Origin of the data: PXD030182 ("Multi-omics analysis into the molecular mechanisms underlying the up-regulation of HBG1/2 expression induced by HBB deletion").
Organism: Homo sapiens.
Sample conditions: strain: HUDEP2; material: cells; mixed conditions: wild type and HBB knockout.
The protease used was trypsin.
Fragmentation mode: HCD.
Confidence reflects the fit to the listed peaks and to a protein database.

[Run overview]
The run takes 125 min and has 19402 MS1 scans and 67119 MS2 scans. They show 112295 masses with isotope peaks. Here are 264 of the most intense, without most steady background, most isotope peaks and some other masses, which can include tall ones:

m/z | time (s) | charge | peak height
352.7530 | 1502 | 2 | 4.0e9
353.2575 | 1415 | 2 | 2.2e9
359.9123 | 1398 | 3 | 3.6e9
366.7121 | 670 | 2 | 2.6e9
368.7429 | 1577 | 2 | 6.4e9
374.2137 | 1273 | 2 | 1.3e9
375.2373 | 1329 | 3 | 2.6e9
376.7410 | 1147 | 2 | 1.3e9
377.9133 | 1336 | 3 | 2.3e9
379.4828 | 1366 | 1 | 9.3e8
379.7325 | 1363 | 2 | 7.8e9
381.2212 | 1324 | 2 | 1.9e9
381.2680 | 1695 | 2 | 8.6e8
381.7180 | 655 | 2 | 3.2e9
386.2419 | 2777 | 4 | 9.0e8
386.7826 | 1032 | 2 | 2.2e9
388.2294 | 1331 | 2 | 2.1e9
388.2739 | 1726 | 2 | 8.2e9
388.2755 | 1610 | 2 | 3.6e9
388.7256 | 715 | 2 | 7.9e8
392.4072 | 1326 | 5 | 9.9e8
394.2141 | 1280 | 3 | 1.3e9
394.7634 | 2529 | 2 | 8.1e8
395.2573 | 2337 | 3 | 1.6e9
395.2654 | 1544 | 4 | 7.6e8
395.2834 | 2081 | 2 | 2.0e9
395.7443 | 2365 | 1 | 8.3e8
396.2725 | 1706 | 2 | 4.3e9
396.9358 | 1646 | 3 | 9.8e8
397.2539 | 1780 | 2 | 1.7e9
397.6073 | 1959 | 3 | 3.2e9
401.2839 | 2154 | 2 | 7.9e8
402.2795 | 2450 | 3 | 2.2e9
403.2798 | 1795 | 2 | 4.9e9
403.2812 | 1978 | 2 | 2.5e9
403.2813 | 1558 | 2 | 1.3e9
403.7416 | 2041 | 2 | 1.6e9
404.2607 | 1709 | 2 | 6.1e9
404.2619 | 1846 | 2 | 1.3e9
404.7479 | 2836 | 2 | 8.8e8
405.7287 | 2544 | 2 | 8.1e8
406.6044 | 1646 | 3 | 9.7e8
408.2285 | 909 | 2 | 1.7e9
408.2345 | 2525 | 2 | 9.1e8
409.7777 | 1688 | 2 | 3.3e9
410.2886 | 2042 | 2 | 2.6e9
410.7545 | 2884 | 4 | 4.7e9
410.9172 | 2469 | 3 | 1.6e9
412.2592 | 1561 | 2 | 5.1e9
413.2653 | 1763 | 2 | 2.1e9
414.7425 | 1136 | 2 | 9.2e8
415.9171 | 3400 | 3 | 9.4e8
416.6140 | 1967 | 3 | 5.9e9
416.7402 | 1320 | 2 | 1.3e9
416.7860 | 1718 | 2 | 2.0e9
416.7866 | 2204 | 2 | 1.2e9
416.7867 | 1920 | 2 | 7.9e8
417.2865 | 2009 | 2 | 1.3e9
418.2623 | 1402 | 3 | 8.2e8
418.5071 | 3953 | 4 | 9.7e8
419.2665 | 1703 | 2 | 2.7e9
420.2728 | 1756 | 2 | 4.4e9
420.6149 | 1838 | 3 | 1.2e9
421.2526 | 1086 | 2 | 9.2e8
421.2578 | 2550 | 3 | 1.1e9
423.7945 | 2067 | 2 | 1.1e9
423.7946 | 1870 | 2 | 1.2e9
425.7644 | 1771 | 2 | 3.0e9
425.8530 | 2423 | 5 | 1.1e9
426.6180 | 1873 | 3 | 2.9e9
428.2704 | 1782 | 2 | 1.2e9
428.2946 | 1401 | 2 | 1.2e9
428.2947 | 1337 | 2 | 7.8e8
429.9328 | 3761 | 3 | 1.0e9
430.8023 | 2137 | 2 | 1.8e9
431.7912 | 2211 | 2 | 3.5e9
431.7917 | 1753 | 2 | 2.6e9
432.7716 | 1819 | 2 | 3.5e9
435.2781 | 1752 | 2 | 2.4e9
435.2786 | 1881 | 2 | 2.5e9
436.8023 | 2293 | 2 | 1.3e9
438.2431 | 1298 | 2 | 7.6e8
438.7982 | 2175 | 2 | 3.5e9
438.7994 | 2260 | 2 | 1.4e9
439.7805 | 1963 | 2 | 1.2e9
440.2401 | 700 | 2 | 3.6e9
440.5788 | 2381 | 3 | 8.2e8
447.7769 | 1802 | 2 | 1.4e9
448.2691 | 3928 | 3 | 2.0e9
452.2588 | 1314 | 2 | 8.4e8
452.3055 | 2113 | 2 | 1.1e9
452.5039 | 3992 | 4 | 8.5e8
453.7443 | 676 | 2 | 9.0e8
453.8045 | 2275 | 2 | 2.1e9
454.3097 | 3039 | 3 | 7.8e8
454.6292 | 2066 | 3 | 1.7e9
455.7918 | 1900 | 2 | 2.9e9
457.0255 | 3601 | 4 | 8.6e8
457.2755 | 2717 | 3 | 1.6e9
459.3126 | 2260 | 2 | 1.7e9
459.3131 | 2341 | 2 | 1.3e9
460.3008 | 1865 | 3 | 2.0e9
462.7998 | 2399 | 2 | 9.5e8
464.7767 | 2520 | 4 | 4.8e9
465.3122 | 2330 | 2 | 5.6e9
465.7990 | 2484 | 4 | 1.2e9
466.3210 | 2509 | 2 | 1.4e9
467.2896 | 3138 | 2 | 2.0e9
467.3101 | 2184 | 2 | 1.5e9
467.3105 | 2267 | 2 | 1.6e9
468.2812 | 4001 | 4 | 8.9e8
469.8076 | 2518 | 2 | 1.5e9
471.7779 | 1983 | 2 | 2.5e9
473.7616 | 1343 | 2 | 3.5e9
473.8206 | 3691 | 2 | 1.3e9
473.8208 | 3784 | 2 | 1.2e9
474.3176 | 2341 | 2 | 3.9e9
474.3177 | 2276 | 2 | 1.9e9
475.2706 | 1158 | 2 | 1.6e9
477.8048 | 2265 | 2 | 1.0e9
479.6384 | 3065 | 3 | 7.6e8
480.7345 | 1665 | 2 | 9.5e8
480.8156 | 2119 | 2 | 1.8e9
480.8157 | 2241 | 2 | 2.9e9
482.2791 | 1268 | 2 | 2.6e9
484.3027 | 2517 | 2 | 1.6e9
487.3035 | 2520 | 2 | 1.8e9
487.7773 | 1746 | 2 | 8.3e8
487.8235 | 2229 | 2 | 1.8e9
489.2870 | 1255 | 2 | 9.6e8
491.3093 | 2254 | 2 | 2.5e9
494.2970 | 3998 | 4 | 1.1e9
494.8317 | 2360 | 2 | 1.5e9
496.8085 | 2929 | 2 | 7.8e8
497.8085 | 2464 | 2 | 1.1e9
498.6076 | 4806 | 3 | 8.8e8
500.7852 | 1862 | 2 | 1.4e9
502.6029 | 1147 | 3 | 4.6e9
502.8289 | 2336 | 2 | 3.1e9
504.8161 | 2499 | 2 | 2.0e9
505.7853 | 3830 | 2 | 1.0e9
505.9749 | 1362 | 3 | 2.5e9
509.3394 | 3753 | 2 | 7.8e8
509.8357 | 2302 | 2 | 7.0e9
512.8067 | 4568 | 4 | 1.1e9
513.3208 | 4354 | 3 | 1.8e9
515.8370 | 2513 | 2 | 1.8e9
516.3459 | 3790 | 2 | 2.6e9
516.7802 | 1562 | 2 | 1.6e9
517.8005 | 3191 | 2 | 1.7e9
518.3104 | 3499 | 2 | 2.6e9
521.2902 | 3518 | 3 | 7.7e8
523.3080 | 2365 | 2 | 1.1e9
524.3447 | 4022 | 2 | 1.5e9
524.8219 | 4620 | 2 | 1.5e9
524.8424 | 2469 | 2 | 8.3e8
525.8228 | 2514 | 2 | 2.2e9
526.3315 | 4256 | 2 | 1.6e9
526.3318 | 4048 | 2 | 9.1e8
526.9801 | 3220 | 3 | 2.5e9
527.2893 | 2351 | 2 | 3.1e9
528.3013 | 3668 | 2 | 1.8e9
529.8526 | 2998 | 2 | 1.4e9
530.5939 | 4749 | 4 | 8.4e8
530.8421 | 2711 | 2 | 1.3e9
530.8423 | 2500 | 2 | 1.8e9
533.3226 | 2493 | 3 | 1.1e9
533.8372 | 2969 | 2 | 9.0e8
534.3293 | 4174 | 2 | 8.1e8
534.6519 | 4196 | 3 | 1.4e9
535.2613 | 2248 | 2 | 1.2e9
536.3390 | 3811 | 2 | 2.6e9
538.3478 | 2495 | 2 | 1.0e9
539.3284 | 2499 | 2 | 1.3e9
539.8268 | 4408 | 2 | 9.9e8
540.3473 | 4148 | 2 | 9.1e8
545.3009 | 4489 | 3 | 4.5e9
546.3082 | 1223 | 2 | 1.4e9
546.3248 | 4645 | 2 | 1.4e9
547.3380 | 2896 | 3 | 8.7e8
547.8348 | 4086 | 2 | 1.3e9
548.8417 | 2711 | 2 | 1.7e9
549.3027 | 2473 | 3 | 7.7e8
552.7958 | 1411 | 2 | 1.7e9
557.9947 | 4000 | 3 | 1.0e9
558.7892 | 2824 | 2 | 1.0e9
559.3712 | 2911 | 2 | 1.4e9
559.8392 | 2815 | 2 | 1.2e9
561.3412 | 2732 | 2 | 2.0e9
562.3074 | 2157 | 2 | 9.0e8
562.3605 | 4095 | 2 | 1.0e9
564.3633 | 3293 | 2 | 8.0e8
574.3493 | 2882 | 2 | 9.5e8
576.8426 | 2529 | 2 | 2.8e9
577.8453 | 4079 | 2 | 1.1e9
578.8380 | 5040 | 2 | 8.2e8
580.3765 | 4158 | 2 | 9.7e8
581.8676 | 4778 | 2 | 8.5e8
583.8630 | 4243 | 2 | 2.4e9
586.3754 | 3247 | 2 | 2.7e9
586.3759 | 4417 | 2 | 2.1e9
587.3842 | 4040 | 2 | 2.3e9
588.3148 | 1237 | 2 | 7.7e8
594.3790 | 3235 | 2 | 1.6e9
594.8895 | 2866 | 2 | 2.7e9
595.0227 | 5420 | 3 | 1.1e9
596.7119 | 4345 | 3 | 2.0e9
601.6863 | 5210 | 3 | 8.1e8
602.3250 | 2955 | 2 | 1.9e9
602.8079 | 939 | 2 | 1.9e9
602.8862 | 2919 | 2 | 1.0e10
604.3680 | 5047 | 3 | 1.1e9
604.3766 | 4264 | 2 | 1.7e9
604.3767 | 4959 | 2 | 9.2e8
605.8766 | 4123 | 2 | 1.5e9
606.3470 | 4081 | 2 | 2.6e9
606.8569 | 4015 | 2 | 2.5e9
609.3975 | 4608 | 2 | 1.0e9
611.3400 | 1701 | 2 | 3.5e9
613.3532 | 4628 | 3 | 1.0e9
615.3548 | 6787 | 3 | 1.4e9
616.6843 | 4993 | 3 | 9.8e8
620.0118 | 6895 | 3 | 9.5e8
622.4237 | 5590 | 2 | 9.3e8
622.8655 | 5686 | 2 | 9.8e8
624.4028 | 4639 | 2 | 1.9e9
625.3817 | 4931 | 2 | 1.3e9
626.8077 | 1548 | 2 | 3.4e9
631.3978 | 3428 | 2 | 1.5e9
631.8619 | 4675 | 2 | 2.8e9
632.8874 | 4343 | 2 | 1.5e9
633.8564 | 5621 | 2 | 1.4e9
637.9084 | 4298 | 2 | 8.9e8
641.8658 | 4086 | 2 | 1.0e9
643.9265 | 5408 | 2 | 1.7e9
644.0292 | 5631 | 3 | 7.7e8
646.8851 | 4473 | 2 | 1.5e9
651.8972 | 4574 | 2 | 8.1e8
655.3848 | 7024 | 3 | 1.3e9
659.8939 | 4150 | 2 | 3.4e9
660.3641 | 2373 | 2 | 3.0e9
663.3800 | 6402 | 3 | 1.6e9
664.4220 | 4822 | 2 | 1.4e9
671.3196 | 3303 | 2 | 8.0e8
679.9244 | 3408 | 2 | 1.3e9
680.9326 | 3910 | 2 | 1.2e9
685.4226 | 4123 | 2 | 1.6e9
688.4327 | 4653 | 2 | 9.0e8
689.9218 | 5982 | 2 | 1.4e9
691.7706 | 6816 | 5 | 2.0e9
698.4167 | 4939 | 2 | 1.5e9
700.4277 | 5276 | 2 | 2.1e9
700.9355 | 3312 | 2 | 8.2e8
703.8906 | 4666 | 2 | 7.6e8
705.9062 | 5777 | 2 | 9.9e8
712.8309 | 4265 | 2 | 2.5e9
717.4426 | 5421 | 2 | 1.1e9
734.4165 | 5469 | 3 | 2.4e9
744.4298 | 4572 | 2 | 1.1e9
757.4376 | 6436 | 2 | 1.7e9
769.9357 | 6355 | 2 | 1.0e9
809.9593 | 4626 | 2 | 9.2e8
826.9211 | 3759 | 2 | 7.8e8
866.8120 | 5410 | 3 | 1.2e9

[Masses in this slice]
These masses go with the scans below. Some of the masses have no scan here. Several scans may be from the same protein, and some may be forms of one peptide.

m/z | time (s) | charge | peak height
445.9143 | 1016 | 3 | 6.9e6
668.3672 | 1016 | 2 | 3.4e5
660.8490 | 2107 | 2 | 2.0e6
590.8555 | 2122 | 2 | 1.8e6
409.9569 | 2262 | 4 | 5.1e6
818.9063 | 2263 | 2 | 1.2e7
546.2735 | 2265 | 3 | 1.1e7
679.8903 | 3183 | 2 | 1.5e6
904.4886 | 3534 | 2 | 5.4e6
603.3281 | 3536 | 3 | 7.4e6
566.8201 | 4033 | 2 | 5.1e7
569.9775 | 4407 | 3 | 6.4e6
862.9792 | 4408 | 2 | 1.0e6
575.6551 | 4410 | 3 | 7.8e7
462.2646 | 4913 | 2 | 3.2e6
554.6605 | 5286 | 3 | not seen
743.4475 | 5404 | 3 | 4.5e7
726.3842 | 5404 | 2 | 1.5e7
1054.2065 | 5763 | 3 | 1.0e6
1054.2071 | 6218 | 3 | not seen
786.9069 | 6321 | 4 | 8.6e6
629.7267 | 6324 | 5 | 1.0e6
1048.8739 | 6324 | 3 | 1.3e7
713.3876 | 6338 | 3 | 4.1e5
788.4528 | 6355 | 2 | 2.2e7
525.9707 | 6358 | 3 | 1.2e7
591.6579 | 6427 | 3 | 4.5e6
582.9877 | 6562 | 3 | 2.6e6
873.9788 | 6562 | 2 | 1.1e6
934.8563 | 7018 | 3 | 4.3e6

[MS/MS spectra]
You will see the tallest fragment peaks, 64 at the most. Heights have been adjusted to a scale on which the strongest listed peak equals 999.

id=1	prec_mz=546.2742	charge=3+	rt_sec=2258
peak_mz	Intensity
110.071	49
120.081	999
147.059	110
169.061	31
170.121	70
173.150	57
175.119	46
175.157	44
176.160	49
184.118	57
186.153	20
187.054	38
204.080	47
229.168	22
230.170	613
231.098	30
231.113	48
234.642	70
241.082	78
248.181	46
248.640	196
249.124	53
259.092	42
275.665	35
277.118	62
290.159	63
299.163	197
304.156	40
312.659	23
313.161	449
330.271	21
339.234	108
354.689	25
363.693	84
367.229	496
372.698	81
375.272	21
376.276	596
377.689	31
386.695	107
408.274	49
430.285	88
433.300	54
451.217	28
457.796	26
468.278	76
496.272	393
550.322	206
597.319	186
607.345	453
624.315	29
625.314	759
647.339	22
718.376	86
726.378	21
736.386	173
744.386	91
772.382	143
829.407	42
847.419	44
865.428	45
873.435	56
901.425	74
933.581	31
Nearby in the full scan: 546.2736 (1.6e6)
Peak labels: [(376.276, "y1"), (550.322, "y2"), (275.665, "y2^2"), (607.345, "y3"), (736.386, "y4"), (865.428, "y5"), (367.229, "b1"), (184.118, "b1^2"), (496.272, "b2"), (248.640, "b2^2"), (625.314, "b3"), (313.161, "b3^2"), (772.382, "b4"), (386.695, "b4^2"), (901.425, "b5"), (451.217, "b5^2"), (718.376, "y4-H2O"), (847.419, "y5-H2O"), (304.156, "b3-H2O^2"), (377.689, "b4-H2O^2"), (339.234, "a1"), (468.278, "a2"), (597.319, "a3"), (744.386, "a4"), (873.435, "a5"), (231.098, "int EE-CO"), (241.082, "int EE-H2O"), (249.124, "int EF-CO"), (259.092, "int EE"), (277.118, "int EF"), (110.071, "Imm-H"), (120.081, "Imm-F"), (230.170, "tag ion")]
Proposed peptide: [+229.1629]-HEEFEEGC[+71.0371]K[+229.1629]
Estimated confidence: high, 90%

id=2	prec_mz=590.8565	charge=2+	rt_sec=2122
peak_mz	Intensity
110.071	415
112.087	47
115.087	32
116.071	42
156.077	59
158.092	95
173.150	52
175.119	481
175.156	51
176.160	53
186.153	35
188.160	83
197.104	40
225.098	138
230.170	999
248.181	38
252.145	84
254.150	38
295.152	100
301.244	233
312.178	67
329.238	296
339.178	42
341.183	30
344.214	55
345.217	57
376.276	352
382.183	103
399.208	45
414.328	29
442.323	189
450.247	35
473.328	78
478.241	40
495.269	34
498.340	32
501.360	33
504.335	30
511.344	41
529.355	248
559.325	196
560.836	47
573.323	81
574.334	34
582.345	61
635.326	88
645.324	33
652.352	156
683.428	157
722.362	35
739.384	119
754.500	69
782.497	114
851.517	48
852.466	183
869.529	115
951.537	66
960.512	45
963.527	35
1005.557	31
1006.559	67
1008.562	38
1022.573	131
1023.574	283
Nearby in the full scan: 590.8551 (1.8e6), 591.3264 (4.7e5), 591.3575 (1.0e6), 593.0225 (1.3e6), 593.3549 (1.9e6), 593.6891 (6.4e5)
Peak labels: [(175.119, "y1"), (312.178, "y2"), (399.208, "y3"), (652.352, "y6"), (739.384, "y7"), (852.466, "y8"), (329.238, "b1"), (442.323, "b2"), (529.355, "b3"), (683.428, "b5"), (782.497, "b6"), (869.529, "b7"), (158.092, "y1-NH3"), (295.152, "y2-NH3"), (382.183, "y3-NH3"), (635.326, "y6-NH3"), (722.362, "y7-NH3"), (511.344, "b3-H2O"), (851.517, "b7-H2O"), (301.244, "a1"), (414.328, "a2"), (501.360, "a3"), (754.500, "a6"), (582.345, "p-NH3^2"), (197.104, "int SH-CO"), (225.098, "int SH"), (254.150, "int PGV"), (341.183, "int SPGV"), (478.241, "int PGVSH"), (110.071, "Imm-H"), (112.087, "Imm-R-NH3"), (230.170, "tag ion")]
Proposed peptide: [+229.1629]-VLSPGVSHR
Estimated confidence: very high, 99%

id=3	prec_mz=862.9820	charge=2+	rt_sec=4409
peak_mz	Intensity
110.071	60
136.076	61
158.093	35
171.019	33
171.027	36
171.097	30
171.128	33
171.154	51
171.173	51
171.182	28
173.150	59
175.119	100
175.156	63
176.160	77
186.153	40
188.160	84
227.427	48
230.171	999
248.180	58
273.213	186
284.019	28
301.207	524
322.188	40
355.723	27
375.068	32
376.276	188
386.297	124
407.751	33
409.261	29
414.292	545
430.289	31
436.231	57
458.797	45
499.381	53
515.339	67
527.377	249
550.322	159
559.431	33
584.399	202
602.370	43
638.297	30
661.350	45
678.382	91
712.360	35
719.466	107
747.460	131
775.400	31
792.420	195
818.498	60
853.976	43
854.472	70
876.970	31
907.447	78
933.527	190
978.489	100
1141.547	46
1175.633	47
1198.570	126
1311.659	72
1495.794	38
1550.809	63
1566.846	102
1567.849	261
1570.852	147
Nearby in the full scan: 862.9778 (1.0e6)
Peak labels: [(376.276, "y1"), (550.322, "y2"), (678.382, "y3"), (792.420, "y4"), (907.447, "y5"), (978.489, "y6"), (1141.547, "y7"), (1198.570, "y8"), (1311.659, "y9"), (301.207, "b1"), (414.292, "b2"), (527.377, "b3"), (584.399, "b4"), (747.460, "b5"), (818.498, "b6"), (933.527, "b7"), (1175.633, "b9"), (661.350, "y3-NH3"), (775.400, "y4-NH3"), (273.213, "a1"), (386.297, "a2"), (499.381, "a3"), (719.466, "a5"), (853.976, "p-H2O^2"), (136.076, "Imm-Y"), (230.171, "tag ion"), (854.472, "p-H2O^2 iso1")]
Proposed peptide: [+229.1629]-ALLGYADNQC[+71.0371]K[+229.1629]
Estimated confidence: high, 90%

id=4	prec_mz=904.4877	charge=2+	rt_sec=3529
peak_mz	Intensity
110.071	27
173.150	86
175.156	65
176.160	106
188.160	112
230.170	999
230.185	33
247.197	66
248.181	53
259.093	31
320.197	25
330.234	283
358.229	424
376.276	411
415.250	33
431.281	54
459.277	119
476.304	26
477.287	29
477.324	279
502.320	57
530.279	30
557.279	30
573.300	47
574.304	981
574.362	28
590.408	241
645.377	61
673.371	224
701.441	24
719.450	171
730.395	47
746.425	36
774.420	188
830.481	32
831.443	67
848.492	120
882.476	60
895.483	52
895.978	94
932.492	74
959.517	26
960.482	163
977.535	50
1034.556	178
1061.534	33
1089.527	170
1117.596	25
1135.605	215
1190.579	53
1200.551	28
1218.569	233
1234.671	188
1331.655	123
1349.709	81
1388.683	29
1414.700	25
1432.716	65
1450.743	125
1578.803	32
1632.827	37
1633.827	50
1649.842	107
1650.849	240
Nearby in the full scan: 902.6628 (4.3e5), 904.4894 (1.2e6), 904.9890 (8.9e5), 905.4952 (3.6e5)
Peak labels: [(376.276, "y1"), (477.324, "y2"), (590.408, "y3"), (719.450, "y4"), (848.492, "y5"), (977.535, "y6"), (1034.556, "y7"), (1135.605, "y8"), (1234.671, "y9"), (1349.709, "y10"), (1450.743, "y11"), (358.229, "b1"), (459.277, "b2"), (574.304, "b3"), (673.371, "b4"), (774.420, "b5"), (831.443, "b6"), (960.482, "b7"), (1089.527, "b8"), (1218.569, "b9"), (1331.655, "b10"), (701.441, "y4-H2O"), (830.481, "y5-H2O"), (959.517, "y6-H2O"), (1117.596, "y8-H2O"), (557.279, "b3-NH3"), (1200.551, "b9-H2O"), (1414.700, "b11-H2O"), (330.234, "a1"), (431.281, "a2"), (645.377, "a4"), (746.425, "a5"), (932.492, "a7"), (1061.534, "a8"), (1190.579, "a9"), (895.483, "p-H2O^2"), (895.978, "p-NH3^2"), (259.093, "int EE"), (230.170, "tag ion")]
Proposed peptide: [+229.1629]-QTDVTGEEELTK[+229.1629]
Estimated confidence: very high, 99%

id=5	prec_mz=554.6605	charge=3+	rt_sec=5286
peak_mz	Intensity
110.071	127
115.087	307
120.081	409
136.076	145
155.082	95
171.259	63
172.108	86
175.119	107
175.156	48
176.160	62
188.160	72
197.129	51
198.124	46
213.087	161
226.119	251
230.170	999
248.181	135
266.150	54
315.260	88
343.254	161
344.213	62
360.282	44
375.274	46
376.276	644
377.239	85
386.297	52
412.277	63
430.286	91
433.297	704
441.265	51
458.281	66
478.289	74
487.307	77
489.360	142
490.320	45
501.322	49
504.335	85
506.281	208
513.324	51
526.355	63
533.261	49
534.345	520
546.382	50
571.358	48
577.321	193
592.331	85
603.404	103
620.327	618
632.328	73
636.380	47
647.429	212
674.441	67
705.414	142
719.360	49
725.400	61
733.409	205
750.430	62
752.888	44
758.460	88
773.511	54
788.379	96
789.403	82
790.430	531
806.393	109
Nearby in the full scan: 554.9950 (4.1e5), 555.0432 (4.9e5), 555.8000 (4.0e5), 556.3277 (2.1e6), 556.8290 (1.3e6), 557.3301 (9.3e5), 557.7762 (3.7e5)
Peak labels: [(376.276, "y1"), (433.297, "y2"), (534.345, "y3"), (647.429, "y4"), (377.239, "b1"), (506.281, "b2"), (620.327, "b3"), (733.409, "b4"), (790.430, "b5"), (758.460, "y5-NH3"), (478.289, "a2"), (592.331, "a3"), (705.414, "a4"), (155.082, "int GP"), (198.124, "int PQ-CO"), (226.119, "int PQ"), (120.081, "Imm-F"), (230.170, "tag ion")]
Proposed peptide: [+229.1629]-FENLGPQLTGK[+229.1629]
Estimated confidence: very high, 99%

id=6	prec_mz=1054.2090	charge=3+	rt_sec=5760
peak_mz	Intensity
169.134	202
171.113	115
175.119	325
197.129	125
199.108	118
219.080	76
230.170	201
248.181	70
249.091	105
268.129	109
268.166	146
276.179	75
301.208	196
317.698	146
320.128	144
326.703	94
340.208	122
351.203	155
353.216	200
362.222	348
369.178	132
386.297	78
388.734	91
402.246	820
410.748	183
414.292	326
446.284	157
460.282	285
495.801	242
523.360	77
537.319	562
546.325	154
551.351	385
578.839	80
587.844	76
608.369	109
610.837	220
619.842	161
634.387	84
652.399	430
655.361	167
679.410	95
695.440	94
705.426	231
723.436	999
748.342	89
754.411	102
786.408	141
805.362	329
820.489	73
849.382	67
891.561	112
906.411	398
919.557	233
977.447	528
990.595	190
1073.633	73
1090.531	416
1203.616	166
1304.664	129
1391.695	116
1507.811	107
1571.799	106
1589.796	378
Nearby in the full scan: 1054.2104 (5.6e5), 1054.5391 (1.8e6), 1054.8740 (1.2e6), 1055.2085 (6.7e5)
Peak labels: [(175.119, "y1"), (402.246, "y4"), (748.342, "y7"), (805.362, "y8"), (906.411, "y9"), (977.447, "y10"), (1090.531, "y11"), (1203.616, "y12"), (1304.664, "y13"), (1391.695, "y14"), (1589.796, "y16"), (301.208, "b1"), (414.292, "b2"), (551.351, "b3"), (276.179, "b3^2"), (652.399, "b4"), (326.703, "b4^2"), (723.436, "b5"), (362.222, "b5^2"), (820.489, "b6"), (410.748, "b6^2"), (919.557, "b7"), (460.282, "b7^2"), (990.595, "b8"), (495.801, "b8^2"), (546.325, "b9^2"), (619.842, "b10^2"), (655.361, "b11^2"), (1571.799, "b13"), (786.408, "b13^2"), (634.387, "b4-H2O"), (317.698, "b4-H2O^2"), (705.426, "b5-H2O"), (353.216, "b5-H2O^2"), (1073.633, "b9-H2O"), (537.319, "b9-H2O^2"), (610.837, "b10-H2O^2"), (1507.811, "b13-CH4SO"), (386.297, "a2"), (523.360, "a3"), (695.440, "a5"), (891.561, "a7"), (169.134, "int PV-CO"), (171.113, "int VA"), (197.129, "int PV"), (199.108, "int PT"), (219.080, "int M[+15.9949]A"), (249.091, "int TM[+15.9949]"), (268.166, "int APV"), (320.128, "int ATM[+15.9949]"), (230.170, "tag ion")]
Proposed peptide: [+229.1629]-AIHTAPVATM[+15.9949]AFDPTSTLLATGGC[+71.0371]DGAVR
Estimated confidence: high, 90%

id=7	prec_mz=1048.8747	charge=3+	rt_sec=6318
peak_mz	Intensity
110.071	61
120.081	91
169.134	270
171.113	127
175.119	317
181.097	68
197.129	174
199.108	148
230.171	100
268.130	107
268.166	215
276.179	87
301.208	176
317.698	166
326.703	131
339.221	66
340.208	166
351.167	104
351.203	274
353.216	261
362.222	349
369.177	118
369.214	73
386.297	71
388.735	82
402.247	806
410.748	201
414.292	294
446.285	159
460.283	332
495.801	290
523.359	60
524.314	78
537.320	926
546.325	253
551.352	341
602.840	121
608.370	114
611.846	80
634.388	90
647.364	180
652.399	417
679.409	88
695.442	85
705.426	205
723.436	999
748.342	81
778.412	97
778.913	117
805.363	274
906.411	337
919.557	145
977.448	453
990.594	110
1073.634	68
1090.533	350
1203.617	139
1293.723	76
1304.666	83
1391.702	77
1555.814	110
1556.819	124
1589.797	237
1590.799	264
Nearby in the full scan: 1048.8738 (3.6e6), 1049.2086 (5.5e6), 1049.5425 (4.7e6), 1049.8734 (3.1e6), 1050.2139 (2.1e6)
Against scan 6, this peptide measures about 16.00 Da lighter. Shared peaks include that scan's y8, y9, y10, y11, y12, y13, y14 and y16. Moved by the same mass, divided by the ion's charge: scan 6's b10^2 to 611.846, b11^2 to 647.364, b13 to 1555.814, b13^2 to 778.412.
Peak labels: [(175.119, "y1"), (402.247, "y4"), (748.342, "y7"), (805.363, "y8"), (906.411, "y9"), (977.448, "y10"), (1090.533, "y11"), (1203.617, "y12"), (1304.666, "y13"), (1391.702, "y14"), (1589.797, "y16"), (301.208, "b1"), (414.292, "b2"), (551.352, "b3"), (276.179, "b3^2"), (652.399, "b4"), (326.703, "b4^2"), (723.436, "b5"), (362.222, "b5^2"), (410.748, "b6^2"), (919.557, "b7"), (460.283, "b7^2"), (990.594, "b8"), (495.801, "b8^2"), (546.325, "b9^2"), (611.846, "b10^2"), (1293.723, "b11"), (647.364, "b11^2"), (1555.814, "b13"), (778.412, "b13^2"), (634.388, "b4-H2O"), (317.698, "b4-H2O^2"), (705.426, "b5-H2O"), (353.216, "b5-H2O^2"), (1073.634, "b9-H2O"), (537.320, "b9-H2O^2"), (602.840, "b10-H2O^2"), (386.297, "a2"), (523.359, "a3"), (695.442, "a5"), (169.134, "int PV-CO"), (171.113, "int VA"), (181.097, "int PT-H2O"), (197.129, "int PV"), (199.108, "int PT"), (268.166, "int APV"), (369.214, "int TAPV"), (110.071, "Imm-H"), (120.081, "Imm-F"), (230.171, "tag ion"), (778.913, "b13^2 iso1"), (1556.819, "b13 iso1"), (1590.799, "y16 iso1")]
Proposed peptide: [+229.1629]-AIHTAPVATMAFDPTSTLLATGGC[+71.0371]DGAVR
Estimated confidence: high, 90%

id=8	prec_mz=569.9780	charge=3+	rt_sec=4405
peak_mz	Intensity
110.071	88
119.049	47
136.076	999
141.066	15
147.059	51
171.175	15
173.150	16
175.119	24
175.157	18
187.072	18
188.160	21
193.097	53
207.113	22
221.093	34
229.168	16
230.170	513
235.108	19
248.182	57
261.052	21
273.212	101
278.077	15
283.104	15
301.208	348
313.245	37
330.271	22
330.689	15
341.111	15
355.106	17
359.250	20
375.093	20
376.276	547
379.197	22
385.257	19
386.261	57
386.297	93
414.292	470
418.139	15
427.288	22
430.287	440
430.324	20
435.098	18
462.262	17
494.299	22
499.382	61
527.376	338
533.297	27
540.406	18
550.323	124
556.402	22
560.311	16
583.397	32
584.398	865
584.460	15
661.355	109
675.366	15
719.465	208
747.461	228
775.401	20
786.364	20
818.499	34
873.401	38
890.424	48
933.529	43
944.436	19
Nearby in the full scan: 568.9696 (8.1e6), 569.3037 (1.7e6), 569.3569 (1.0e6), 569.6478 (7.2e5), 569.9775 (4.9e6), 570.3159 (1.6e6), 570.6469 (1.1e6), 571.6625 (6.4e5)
Peak labels: [(376.276, "y1"), (550.323, "y2"), (775.401, "y4"), (890.424, "y5"), (301.208, "b1"), (414.292, "b2"), (527.376, "b3"), (584.398, "b4"), (747.461, "b5"), (818.499, "b6"), (933.529, "b7"), (359.250, "y1-NH3"), (533.297, "y2-NH3"), (661.355, "y3-NH3"), (873.401, "y5-NH3"), (944.436, "y6-NH3"), (273.212, "a1"), (386.297, "a2"), (499.382, "a3"), (556.402, "a4"), (719.465, "a5"), (187.072, "int AD"), (193.097, "int GY-CO"), (207.113, "int YA-CO"), (221.093, "int GY"), (235.108, "int YA"), (341.111, "int DN[-17.0265]Q"), (136.076, "Imm-Y"), (230.170, "tag ion")]
Proposed peptide: [+229.1629]-ALLGYADN[-17.0265]QC[+71.0371]K[+229.1629]
Estimated confidence: very low, 25%
Could also be: [+229.1629]-ALLGYADNQ[-17.0265]C[+71.0371]K[+229.1629] (very low, 15%)
Localization is not certain.

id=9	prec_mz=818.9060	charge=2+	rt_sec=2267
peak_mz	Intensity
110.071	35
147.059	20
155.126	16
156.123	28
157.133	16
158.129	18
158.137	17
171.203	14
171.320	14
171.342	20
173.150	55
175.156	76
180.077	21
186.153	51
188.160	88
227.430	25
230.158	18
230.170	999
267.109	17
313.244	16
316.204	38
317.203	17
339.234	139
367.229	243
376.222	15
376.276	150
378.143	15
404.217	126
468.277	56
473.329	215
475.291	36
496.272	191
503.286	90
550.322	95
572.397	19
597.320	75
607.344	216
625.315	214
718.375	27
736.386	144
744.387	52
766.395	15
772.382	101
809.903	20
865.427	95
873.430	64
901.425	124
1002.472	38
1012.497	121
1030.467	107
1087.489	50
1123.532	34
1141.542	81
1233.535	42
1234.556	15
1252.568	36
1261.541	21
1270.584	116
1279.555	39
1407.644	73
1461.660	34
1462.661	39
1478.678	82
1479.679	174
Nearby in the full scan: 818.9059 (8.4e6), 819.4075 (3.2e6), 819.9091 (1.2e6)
Same neutral mass as scan 1, at another charge and at about the same time. Recurring here: that scan's b3, b4, b5, y1, y2, y3, y4 and y5.
Peak labels: [(376.276, "y1"), (550.322, "y2"), (607.344, "y3"), (736.386, "y4"), (865.427, "y5"), (1012.497, "y6"), (1141.542, "y7"), (1270.584, "y8"), (367.229, "b1"), (496.272, "b2"), (625.315, "b3"), (772.382, "b4"), (901.425, "b5"), (1030.467, "b6"), (1087.489, "b7"), (1261.541, "b8"), (718.375, "y4-H2O"), (1123.532, "y7-H2O"), (1252.568, "y8-H2O"), (339.234, "a1"), (468.277, "a2"), (597.320, "a3"), (744.387, "a4"), (873.430, "a5"), (1002.472, "a6"), (1233.535, "a8"), (809.903, "p-H2O^2"), (110.071, "Imm-H"), (230.170, "tag ion")]
Proposed peptide: [+229.1629]-HEEFEEGC[+71.0371]K[+229.1629]
Estimated confidence: high, 90%

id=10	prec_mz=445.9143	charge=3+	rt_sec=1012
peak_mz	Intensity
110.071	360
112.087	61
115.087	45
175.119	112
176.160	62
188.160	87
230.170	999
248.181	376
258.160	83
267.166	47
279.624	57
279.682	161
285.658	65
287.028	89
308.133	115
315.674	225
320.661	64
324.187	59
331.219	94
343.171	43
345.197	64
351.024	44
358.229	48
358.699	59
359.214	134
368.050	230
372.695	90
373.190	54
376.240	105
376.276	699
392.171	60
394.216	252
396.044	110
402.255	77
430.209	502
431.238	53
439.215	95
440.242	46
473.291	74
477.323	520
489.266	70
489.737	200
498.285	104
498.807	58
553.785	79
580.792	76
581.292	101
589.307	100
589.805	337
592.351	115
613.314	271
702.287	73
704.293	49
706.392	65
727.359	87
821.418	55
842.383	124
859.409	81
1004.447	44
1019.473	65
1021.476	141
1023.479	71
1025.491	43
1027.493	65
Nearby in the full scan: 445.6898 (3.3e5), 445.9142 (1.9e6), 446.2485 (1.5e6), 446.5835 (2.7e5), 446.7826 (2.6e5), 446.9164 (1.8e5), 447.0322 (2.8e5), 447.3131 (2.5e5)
Peak labels: [(376.276, "y1"), (477.323, "y2"), (592.351, "y3"), (706.392, "y4"), (821.418, "y5"), (489.266, "y6^2"), (359.214, "b1"), (258.160, "b2^2"), (315.674, "b3^2"), (372.695, "b4^2"), (859.409, "b5"), (430.209, "b5^2"), (498.285, "b2-NH3"), (613.314, "b3-NH3"), (727.359, "b4-NH3"), (842.383, "b5-NH3"), (331.219, "a1"), (440.242, "p-NH3^3"), (112.087, "Imm-R-NH3"), (230.170, "tag ion")]
Proposed peptide: [+229.1629]-ERDNDTK[+229.1629]
Estimated confidence: very high, 99%

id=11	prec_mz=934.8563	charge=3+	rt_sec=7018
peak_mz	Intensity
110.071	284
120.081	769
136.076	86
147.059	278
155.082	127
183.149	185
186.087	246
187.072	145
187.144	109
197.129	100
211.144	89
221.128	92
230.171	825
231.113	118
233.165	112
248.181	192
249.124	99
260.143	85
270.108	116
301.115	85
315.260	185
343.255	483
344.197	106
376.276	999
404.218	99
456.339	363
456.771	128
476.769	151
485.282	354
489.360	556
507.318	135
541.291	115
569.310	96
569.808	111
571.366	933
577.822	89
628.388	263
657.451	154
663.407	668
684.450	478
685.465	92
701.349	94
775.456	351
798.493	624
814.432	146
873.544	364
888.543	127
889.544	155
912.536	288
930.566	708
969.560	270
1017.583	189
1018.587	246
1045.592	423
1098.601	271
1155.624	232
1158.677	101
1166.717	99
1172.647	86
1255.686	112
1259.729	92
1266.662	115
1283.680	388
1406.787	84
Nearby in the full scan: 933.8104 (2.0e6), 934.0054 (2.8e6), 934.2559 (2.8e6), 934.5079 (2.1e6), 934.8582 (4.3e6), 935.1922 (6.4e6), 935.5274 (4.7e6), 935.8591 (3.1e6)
Peak labels: [(376.276, "y1"), (489.360, "y2"), (663.407, "y3"), (873.544, "y5"), (930.566, "y6"), (1045.592, "y7"), (1158.677, "y8"), (1259.729, "y9"), (1406.787, "y10"), (343.255, "b1"), (456.339, "b2"), (571.366, "b3"), (684.450, "b4"), (798.493, "b5"), (912.536, "b6"), (969.560, "b7"), (1098.601, "b8"), (1155.624, "b9"), (1283.680, "b10"), (1266.662, "b10-NH3"), (315.260, "a1"), (1255.686, "a10"), (155.082, "int GP"), (183.149, "int PL-CO"), (186.087, "int GQ"), (187.072, "int GE"), (211.144, "int PL"), (221.128, "int FT-CO"), (231.113, "int FT-H2O"), (249.124, "int FT"), (270.108, "int DGP"), (301.115, "int NGE"), (120.081, "Imm-F"), (230.171, "tag ion")]
Proposed peptide: [+229.1629]-LIDLNNGEGQIFTIDGPLC[+71.0371]LK[+229.1629]
Estimated confidence: high, 90%

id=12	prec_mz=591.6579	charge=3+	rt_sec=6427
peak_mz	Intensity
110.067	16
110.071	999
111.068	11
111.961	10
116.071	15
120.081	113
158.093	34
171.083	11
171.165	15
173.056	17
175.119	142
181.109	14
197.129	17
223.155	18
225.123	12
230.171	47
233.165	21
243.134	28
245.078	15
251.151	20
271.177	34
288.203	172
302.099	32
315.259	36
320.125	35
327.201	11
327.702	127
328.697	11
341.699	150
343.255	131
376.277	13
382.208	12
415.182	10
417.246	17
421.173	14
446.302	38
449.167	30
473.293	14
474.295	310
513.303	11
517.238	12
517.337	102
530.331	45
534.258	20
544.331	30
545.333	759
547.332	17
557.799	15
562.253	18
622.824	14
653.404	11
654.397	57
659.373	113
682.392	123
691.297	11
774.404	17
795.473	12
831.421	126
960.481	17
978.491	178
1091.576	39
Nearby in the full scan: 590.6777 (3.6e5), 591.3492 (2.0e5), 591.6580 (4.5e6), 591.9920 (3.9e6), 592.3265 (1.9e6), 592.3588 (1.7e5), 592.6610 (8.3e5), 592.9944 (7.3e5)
Peak labels: [(175.119, "y1"), (288.203, "y2"), (417.246, "y3"), (530.331, "y4"), (659.373, "y5"), (774.404, "y6"), (831.421, "y7"), (978.491, "y8"), (1091.576, "y9"), (343.255, "b1"), (474.295, "b2"), (545.333, "b3"), (682.392, "b4"), (341.699, "b4^2"), (795.473, "b5"), (557.799, "b8^2"), (158.093, "y1-NH3"), (271.177, "y2-NH3"), (513.303, "y4-NH3"), (960.481, "y8-H2O"), (315.259, "a1"), (446.302, "a2"), (517.337, "a3"), (654.397, "a4"), (173.056, "int GD"), (223.155, "int HL-CO"), (225.123, "int EL-H2O"), (243.134, "int EL"), (245.078, "int DE"), (251.151, "int HL"), (302.099, "int GDE"), (320.125, "int FGD"), (415.182, "int GDEL"), (449.167, "int FGDE"), (110.071, "Imm-H"), (120.081, "Imm-F"), (230.171, "tag ion")]
Proposed peptide: [+229.1629]-LMAHLFGDELEIR
Estimated confidence: very high, 99%

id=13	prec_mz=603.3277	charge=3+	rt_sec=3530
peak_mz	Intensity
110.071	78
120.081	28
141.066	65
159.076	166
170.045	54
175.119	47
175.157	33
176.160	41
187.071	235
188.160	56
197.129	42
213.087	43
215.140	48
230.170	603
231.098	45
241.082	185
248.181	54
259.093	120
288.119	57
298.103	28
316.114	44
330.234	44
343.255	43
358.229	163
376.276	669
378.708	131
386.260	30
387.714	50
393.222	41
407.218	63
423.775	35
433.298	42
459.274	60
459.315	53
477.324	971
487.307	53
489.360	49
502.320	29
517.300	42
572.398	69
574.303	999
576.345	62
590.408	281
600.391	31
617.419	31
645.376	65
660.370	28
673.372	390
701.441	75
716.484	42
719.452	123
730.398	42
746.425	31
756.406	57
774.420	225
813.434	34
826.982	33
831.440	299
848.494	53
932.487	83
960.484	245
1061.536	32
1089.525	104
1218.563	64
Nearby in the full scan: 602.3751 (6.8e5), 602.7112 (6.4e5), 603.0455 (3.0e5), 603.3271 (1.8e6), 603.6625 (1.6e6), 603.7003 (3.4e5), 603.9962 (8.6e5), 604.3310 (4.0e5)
Same neutral mass as scan 4, in a different charge state and at about the same time. Recurring here: scan 4's b7, b8, b9, y1, y2, y3, y4 and y5.
Peak labels: [(376.276, "y1"), (477.324, "y2"), (590.408, "y3"), (719.452, "y4"), (848.494, "y5"), (358.229, "b1"), (459.274, "b2"), (574.303, "b3"), (673.372, "b4"), (774.420, "b5"), (831.440, "b6"), (960.484, "b7"), (1089.525, "b8"), (1218.563, "b9"), (459.315, "y2-H2O"), (572.398, "y3-H2O"), (701.441, "y4-H2O"), (756.406, "b5-H2O"), (813.434, "b6-H2O"), (330.234, "a1"), (645.376, "a4"), (746.425, "a5"), (932.487, "a7"), (1061.536, "a8"), (141.066, "int TG-H2O"), (159.076, "int TG"), (187.071, "int GE"), (197.129, "int LT-H2O"), (215.140, "int LT"), (231.098, "int EE-CO"), (241.082, "int EE-H2O"), (259.093, "int EE"), (288.119, "int TGE"), (298.103, "int GEE-H2O"), (316.114, "int GEE"), (230.170, "tag ion")]
Proposed peptide: [+229.1629]-QTDVTGEEELTK[+229.1629]
Estimated confidence: very high, 99%

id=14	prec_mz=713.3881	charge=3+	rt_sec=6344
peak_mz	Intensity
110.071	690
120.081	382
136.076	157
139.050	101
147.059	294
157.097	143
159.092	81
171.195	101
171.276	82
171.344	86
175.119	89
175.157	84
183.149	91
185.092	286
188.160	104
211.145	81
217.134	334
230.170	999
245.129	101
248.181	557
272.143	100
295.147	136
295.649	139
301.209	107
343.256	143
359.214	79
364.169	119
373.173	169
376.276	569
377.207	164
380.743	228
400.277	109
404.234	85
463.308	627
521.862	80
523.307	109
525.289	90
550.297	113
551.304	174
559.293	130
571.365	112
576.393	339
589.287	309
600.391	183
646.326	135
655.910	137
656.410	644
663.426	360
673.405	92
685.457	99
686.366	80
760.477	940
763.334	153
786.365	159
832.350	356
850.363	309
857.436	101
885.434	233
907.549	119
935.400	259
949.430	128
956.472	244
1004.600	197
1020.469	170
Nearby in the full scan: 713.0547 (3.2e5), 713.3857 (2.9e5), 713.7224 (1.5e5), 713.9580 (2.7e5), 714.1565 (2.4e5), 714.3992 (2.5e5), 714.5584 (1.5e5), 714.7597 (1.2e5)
Peak labels: [(376.276, "y1"), (463.308, "y2"), (576.393, "y3"), (663.426, "y4"), (760.477, "y5"), (380.743, "y5^2"), (907.549, "y6"), (1004.600, "y7"), (377.207, "b1"), (589.287, "b3"), (763.334, "b4"), (850.363, "b5"), (949.430, "b6"), (1020.469, "b7"), (525.289, "b3-CH4SO"), (786.365, "b5-CH4SO"), (832.350, "b5-H2O"), (885.434, "b6-CH4SO"), (956.472, "b7-CH4SO"), (120.081, "Imm-F"), (230.170, "tag ion")]
Proposed peptide: [+229.1629]-M[+15.9949]PDC[+71.0371]SVALPFPSISK[+229.1629] via the M+1 peak
Estimated confidence: high, 90%

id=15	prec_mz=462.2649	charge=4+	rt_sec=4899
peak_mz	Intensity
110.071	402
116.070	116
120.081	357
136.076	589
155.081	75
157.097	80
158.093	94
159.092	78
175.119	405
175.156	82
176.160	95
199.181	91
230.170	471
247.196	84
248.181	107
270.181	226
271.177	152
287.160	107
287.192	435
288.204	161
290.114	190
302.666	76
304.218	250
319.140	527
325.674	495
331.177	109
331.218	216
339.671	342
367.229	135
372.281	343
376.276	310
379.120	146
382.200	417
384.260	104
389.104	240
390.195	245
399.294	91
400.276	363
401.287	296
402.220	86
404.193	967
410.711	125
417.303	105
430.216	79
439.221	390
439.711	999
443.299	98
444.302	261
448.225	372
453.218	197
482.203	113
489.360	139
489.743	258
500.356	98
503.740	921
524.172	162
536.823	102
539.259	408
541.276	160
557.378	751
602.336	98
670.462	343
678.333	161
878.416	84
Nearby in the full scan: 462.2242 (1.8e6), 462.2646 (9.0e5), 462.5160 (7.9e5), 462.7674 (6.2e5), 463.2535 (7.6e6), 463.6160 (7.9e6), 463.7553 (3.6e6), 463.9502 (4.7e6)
Peak labels: [(175.119, "y1"), (288.204, "y2"), (401.287, "y3"), (500.356, "y4"), (557.378, "y5"), (670.462, "y6"), (367.229, "b1"), (541.276, "b2"), (678.333, "b3"), (339.671, "b3^2"), (404.193, "b4^2"), (878.416, "b5"), (439.711, "b5^2"), (503.740, "b6^2"), (539.259, "b7^2"), (158.093, "y1-NH3"), (271.177, "y2-NH3"), (384.260, "y3-NH3"), (157.097, "int GV"), (270.181, "int VLG"), (110.071, "Imm-H"), (230.170, "tag ion")]
Proposed peptide: [+229.1629]-HC[+71.0371]HEAQAVLGVLLR
Estimated confidence: high, 90%

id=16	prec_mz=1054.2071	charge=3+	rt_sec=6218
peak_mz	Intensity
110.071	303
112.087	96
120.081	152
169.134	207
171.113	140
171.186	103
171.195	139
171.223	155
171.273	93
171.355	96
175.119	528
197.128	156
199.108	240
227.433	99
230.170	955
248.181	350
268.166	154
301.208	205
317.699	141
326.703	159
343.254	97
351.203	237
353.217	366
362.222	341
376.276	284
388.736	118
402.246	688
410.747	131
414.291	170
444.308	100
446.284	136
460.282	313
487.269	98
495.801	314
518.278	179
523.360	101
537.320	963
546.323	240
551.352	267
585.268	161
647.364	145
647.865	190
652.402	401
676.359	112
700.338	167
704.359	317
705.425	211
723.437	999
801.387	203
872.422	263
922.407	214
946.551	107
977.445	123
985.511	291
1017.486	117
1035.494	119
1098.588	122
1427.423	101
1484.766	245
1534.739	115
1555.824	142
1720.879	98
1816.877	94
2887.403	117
Same precursor as scan 6, but 8 min later. The peaks in common include scan 6's b5^2, b6^2, b7^2, b8^2, b9^2, y1, y4 and y10.
Peak labels: [(175.119, "y1"), (402.246, "y4"), (977.445, "y10"), (1035.494, "y20^2"), (301.208, "b1"), (414.291, "b2"), (551.352, "b3"), (652.402, "b4"), (326.703, "b4^2"), (723.437, "b5"), (362.222, "b5^2"), (410.747, "b6^2"), (460.282, "b7^2"), (495.801, "b8^2"), (546.323, "b9^2"), (2887.403, "b27"), (317.699, "b4-H2O^2"), (705.425, "b5-H2O"), (353.217, "b5-H2O^2"), (537.320, "b9-H2O^2"), (523.360, "a3"), (169.134, "int PV-CO"), (171.113, "int VA"), (197.128, "int PV"), (199.108, "int PT"), (268.166, "int APV"), (110.071, "Imm-H"), (112.087, "Imm-R-NH3"), (120.081, "Imm-F"), (230.170, "tag ion")]
Proposed peptide: [+229.1629]-AIHTAPVATM[+15.9949]AFDPTSTLLATGGC[+71.0371]DGAVR
Estimated confidence: high, 85%

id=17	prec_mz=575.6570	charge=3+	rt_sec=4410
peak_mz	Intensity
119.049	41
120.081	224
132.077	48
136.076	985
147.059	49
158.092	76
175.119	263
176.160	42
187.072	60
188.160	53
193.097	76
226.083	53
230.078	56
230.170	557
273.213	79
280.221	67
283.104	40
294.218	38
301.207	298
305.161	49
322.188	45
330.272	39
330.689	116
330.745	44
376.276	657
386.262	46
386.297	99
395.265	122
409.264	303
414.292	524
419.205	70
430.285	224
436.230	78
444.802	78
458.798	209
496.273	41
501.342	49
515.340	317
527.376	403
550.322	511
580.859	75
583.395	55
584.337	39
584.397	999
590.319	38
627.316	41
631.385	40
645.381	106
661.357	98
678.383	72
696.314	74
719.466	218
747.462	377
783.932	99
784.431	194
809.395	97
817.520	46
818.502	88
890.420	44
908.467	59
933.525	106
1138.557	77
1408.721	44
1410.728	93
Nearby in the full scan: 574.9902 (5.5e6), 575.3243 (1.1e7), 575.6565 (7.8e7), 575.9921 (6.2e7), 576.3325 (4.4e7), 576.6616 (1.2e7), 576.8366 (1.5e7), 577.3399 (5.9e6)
The same neutral mass as scan 3, at another charge and at about the same time. Recurring here: scan 3's b3, b4, b5, b6, b7, y1, y2 and y3.
Peak labels: [(376.276, "y1"), (550.322, "y2"), (678.383, "y3"), (301.207, "b1"), (414.292, "b2"), (527.376, "b3"), (584.397, "b4"), (747.462, "b5"), (818.502, "b6"), (933.525, "b7"), (661.357, "y3-NH3"), (890.420, "y5-NH3"), (273.213, "a1"), (386.297, "a2"), (719.466, "a5"), (187.072, "int AD"), (230.078, "int DN"), (136.076, "Imm-Y"), (230.170, "tag ion")]
Proposed peptide: [+229.1629]-ALLGYADNQC[+71.0371]K[+229.1629]
Estimated confidence: high, 90%
Apparently also in the isolation window: [+229.1629]-K[+229.1629]TEVLMENFR, 3+, precursor 575.66. Ions: y1 175.119, y2 322.188, y3 436.230, y5 696.314, y6 809.395, b3 817.520, y7 908.467, y9 1138.557

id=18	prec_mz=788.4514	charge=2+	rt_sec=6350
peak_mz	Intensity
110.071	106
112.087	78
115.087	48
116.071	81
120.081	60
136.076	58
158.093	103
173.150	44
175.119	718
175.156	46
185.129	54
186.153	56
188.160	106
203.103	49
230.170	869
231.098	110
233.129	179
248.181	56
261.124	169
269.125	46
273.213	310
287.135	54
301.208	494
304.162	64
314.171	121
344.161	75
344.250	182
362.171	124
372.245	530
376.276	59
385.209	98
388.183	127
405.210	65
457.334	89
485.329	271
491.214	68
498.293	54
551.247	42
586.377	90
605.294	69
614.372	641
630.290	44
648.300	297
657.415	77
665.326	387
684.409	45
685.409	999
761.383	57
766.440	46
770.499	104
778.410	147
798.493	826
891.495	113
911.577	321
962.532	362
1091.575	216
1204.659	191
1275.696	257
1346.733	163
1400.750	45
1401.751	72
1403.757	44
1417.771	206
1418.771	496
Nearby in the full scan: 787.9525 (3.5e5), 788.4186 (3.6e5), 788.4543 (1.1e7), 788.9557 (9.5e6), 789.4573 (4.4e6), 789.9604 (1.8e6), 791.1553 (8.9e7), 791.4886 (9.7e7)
Peak labels: [(175.119, "y1"), (304.162, "y2"), (405.210, "y3"), (665.326, "y5"), (778.410, "y6"), (891.495, "y7"), (962.532, "y8"), (1091.575, "y9"), (1204.659, "y10"), (1275.696, "y11"), (301.208, "b1"), (372.245, "b2"), (485.329, "b3"), (614.372, "b4"), (685.409, "b5"), (798.493, "b6"), (911.577, "b7"), (158.093, "y1-NH3"), (287.135, "y2-NH3"), (388.183, "y3-NH3"), (551.247, "y4-NH3"), (648.300, "y5-NH3"), (761.383, "y6-NH3"), (273.213, "a1"), (344.250, "a2"), (457.334, "a3"), (586.377, "a4"), (657.415, "a5"), (770.499, "a6"), (185.129, "int AL"), (203.103, "int TE-CO"), (231.098, "int TE"), (233.129, "int PY-CO"), (261.124, "int PY"), (314.171, "int ALE"), (344.161, "int PYT-H2O"), (362.171, "int PYT"), (385.209, "int ALEA"), (491.214, "int PYTE"), (112.087, "Imm-R-NH3"), (136.076, "Imm-Y"), (230.170, "tag ion")]
Proposed peptide: [+229.1629]-AALEALLPYTER
Estimated confidence: very high, 99%

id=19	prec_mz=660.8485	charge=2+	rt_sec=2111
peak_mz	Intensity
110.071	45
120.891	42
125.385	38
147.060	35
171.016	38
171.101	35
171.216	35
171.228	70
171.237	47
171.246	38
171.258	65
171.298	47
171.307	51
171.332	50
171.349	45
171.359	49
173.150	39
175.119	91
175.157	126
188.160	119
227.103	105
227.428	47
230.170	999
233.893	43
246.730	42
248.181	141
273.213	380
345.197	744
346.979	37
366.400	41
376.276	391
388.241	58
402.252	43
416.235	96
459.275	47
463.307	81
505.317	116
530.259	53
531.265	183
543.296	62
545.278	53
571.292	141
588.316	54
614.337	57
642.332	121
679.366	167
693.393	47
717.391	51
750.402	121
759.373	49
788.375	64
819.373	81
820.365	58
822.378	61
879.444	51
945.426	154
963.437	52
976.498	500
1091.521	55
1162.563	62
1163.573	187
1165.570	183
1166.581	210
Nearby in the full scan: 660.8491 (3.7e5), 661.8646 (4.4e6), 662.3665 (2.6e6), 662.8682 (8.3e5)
Peak labels: [(376.276, "y1"), (505.317, "y2"), (679.366, "y3"), (750.402, "y4"), (879.444, "y5"), (976.498, "y6"), (345.197, "b1"), (571.292, "b3"), (642.332, "b4"), (945.426, "b6"), (543.296, "a3"), (614.337, "a4"), (230.170, "tag ion")]
Proposed peptide: [+229.1629]-DPEAC[+71.0371]EK[+229.1629]
Estimated confidence: high, 90%

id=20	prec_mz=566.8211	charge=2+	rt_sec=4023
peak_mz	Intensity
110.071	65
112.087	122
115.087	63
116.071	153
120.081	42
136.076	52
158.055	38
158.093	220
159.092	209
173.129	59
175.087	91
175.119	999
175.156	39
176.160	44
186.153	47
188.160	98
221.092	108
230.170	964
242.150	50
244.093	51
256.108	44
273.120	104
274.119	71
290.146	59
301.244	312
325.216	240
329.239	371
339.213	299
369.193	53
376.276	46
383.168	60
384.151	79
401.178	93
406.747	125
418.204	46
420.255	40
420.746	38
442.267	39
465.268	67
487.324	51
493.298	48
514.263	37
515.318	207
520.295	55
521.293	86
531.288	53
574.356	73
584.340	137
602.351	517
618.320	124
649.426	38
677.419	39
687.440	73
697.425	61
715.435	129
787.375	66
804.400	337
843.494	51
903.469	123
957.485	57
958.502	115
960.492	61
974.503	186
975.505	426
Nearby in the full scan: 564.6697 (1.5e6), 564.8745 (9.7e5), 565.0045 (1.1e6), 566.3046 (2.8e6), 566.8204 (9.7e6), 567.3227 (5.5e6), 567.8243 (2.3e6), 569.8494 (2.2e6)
Peak labels: [(175.119, "y1"), (290.146, "y2"), (418.204, "y3"), (531.288, "y4"), (618.320, "y5"), (804.400, "y6"), (329.239, "b1"), (515.318, "b2"), (602.351, "b3"), (715.435, "b4"), (843.494, "b5"), (158.093, "y1-NH3"), (273.120, "y2-NH3"), (401.178, "y3-NH3"), (514.263, "y4-NH3"), (787.375, "y6-NH3"), (584.340, "b3-H2O"), (697.425, "b4-H2O"), (301.244, "a1"), (487.324, "a2"), (574.356, "a3"), (687.440, "a4"), (242.150, "int LQ"), (244.093, "int QD"), (256.108, "int WS-H2O"), (274.119, "int WS"), (112.087, "Imm-R-NH3"), (159.092, "Imm-W"), (230.170, "tag ion")]
Proposed peptide: [+229.1629]-VWSLQDR
Estimated confidence: very high, 99%

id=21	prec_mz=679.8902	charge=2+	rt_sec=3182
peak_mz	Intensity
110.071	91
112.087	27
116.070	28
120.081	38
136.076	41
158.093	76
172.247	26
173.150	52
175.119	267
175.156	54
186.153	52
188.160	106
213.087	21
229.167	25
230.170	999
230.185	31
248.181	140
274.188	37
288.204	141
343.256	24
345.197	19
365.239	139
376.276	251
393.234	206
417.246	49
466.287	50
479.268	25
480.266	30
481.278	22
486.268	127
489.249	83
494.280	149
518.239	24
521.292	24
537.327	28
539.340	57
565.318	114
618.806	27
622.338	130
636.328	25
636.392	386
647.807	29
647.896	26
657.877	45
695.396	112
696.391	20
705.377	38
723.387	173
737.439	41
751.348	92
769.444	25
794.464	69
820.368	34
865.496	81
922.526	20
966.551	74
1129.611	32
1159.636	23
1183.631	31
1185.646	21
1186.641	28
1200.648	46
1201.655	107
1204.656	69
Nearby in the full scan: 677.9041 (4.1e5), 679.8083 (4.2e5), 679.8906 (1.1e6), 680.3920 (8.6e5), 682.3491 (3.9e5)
Peak labels: [(376.276, "y1"), (539.340, "y2"), (636.392, "y3"), (737.439, "y4"), (794.464, "y5"), (865.496, "y6"), (966.551, "y7"), (393.234, "b1"), (494.280, "b2"), (565.318, "b3"), (622.338, "b4"), (723.387, "b5"), (705.377, "b5-H2O"), (365.239, "a1"), (466.287, "a2"), (537.327, "a3"), (695.396, "a5"), (136.076, "Imm-Y"), (230.170, "tag ion")]
Proposed peptide: [+229.1629]-YTAGTPYK[+229.1629]
Estimated confidence: very high, 99%

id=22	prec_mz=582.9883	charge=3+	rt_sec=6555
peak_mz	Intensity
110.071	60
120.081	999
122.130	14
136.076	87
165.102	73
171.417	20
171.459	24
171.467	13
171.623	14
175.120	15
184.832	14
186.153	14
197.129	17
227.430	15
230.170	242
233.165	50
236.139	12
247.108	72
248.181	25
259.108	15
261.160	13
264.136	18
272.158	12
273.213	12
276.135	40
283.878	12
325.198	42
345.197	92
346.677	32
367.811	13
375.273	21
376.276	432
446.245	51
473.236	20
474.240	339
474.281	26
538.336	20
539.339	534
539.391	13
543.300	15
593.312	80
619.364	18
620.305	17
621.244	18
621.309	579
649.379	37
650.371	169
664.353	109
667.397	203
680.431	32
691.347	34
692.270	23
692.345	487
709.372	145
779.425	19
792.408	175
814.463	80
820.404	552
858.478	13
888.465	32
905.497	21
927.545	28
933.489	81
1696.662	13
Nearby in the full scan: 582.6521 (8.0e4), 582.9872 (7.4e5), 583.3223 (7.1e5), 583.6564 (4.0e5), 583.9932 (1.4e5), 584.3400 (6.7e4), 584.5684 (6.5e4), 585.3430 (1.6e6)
Peak labels: [(376.276, "y1"), (539.339, "y2"), (667.397, "y3"), (814.463, "y4"), (927.545, "y5"), (345.197, "b1"), (474.240, "b2"), (621.309, "b3"), (692.345, "b4"), (820.404, "b5"), (933.489, "b6"), (650.371, "y3-NH3"), (446.245, "a2"), (593.312, "a3"), (664.353, "a4"), (792.408, "a5"), (905.497, "a6"), (233.165, "int LF-CO"), (261.160, "int LF"), (276.135, "int FQ"), (120.081, "Imm-F"), (136.076, "Imm-Y"), (230.170, "tag ion")]
Proposed peptide: [+229.1629]-DEFAQLFQYK[+229.1629]
Estimated confidence: very high, 99%

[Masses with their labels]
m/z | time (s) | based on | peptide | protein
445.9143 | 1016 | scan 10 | [+229.1629]-ERDNDTK[+229.1629] | MDC1
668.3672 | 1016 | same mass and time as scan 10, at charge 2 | [+229.1629]-ERDNDTK[+229.1629] | MDC1
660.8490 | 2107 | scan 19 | [+229.1629]-DPEAC[+71.0371]EK[+229.1629] | TBL3
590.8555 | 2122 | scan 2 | [+229.1629]-VLSPGVSHR | MDC1
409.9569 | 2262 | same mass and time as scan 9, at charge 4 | [+229.1629]-HEEFEEGC[+71.0371]K[+229.1629] | GLOD4 (or a close relative)
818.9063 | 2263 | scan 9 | [+229.1629]-HEEFEEGC[+71.0371]K[+229.1629] | GLOD4 (or a close relative)
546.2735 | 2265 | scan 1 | [+229.1629]-HEEFEEGC[+71.0371]K[+229.1629] | GLOD4 (or a close relative)
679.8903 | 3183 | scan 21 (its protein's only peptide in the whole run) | [+229.1629]-YTAGTPYK[+229.1629] | FAM168A (rests on one peptide)
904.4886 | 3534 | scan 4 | [+229.1629]-QTDVTGEEELTK[+229.1629] | MDC1
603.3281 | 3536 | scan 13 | [+229.1629]-QTDVTGEEELTK[+229.1629] | MDC1
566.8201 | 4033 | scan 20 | [+229.1629]-VWSLQDR | TBL3
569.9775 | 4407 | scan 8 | [+229.1629]-ALLGYADN[-17.0265]QC[+71.0371]K[+229.1629] (only a guess) | GLOD4 (or a close relative), if the peptide is right
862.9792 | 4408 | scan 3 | [+229.1629]-ALLGYADNQC[+71.0371]K[+229.1629] | GLOD4 (or a close relative)
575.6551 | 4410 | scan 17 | [+229.1629]-ALLGYADNQC[+71.0371]K[+229.1629] | GLOD4 (or a close relative)
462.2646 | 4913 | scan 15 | [+229.1629]-HC[+71.0371]HEAQAVLGVLLR | TBL3
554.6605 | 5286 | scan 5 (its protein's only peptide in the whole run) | [+229.1629]-FENLGPQLTGK[+229.1629] | SOX6 (rests on one peptide)
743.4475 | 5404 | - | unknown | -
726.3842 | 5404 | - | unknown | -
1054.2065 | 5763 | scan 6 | [+229.1629]-AIHTAPVATM[+15.9949]AFDPTSTLLATGGC[+71.0371]DGAVR | TBL3
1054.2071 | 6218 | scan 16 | [+229.1629]-AIHTAPVATM[+15.9949]AFDPTSTLLATGGC[+71.0371]DGAVR | TBL3
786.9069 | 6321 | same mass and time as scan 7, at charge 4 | [+229.1629]-AIHTAPVATMAFDPTSTLLATGGC[+71.0371]DGAVR | TBL3
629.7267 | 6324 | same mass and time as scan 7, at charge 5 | [+229.1629]-AIHTAPVATMAFDPTSTLLATGGC[+71.0371]DGAVR | TBL3
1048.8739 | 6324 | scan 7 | [+229.1629]-AIHTAPVATMAFDPTSTLLATGGC[+71.0371]DGAVR | TBL3
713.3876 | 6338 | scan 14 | [+229.1629]-M[+15.9949]PDC[+71.0371]SVALPFPSISK[+229.1629] via the M+1 peak | MDC1
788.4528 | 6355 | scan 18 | [+229.1629]-AALEALLPYTER | TBL3
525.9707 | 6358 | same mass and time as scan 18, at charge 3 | [+229.1629]-AALEALLPYTER | TBL3
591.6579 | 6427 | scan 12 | [+229.1629]-LMAHLFGDELEIR | FARS2
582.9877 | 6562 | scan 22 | [+229.1629]-DEFAQLFQYK[+229.1629] | ATG9A
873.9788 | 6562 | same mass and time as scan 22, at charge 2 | [+229.1629]-DEFAQLFQYK[+229.1629] | ATG9A
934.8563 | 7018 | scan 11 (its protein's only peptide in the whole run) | [+229.1629]-LIDLNNGEGQIFTIDGPLC[+71.0371]LK[+229.1629] | INTS14 (rests on one peptide)

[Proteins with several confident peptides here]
- Scans 1, 3, 9 and 17: 2 peptides of Isoform 2 of Glyoxalase domain-containing protein 4 (GLOD4, Q9HC38-2). These scans cover residues 34-42 and 173-183 of its 298 residues. Each could also come from a close relative. Scan 8 may belong here too.
- Scans 2, 4, 10, 13 and 14: 4 peptides of Mediator of DNA damage checkpoint protein 1 (MDC1, Q14676). These scans cover residues 59-73, 106-114, 267-273 and 843-854 of its 2089 residues.
- Scans 6, 7, 15, 16, 18, 19 and 20: 5 peptides of Transducin beta-like protein 3 (TBL3, Q12788). These scans cover residues 106-134, 179-185, 692-698, 727-740 and 755-766 of its 808 residues.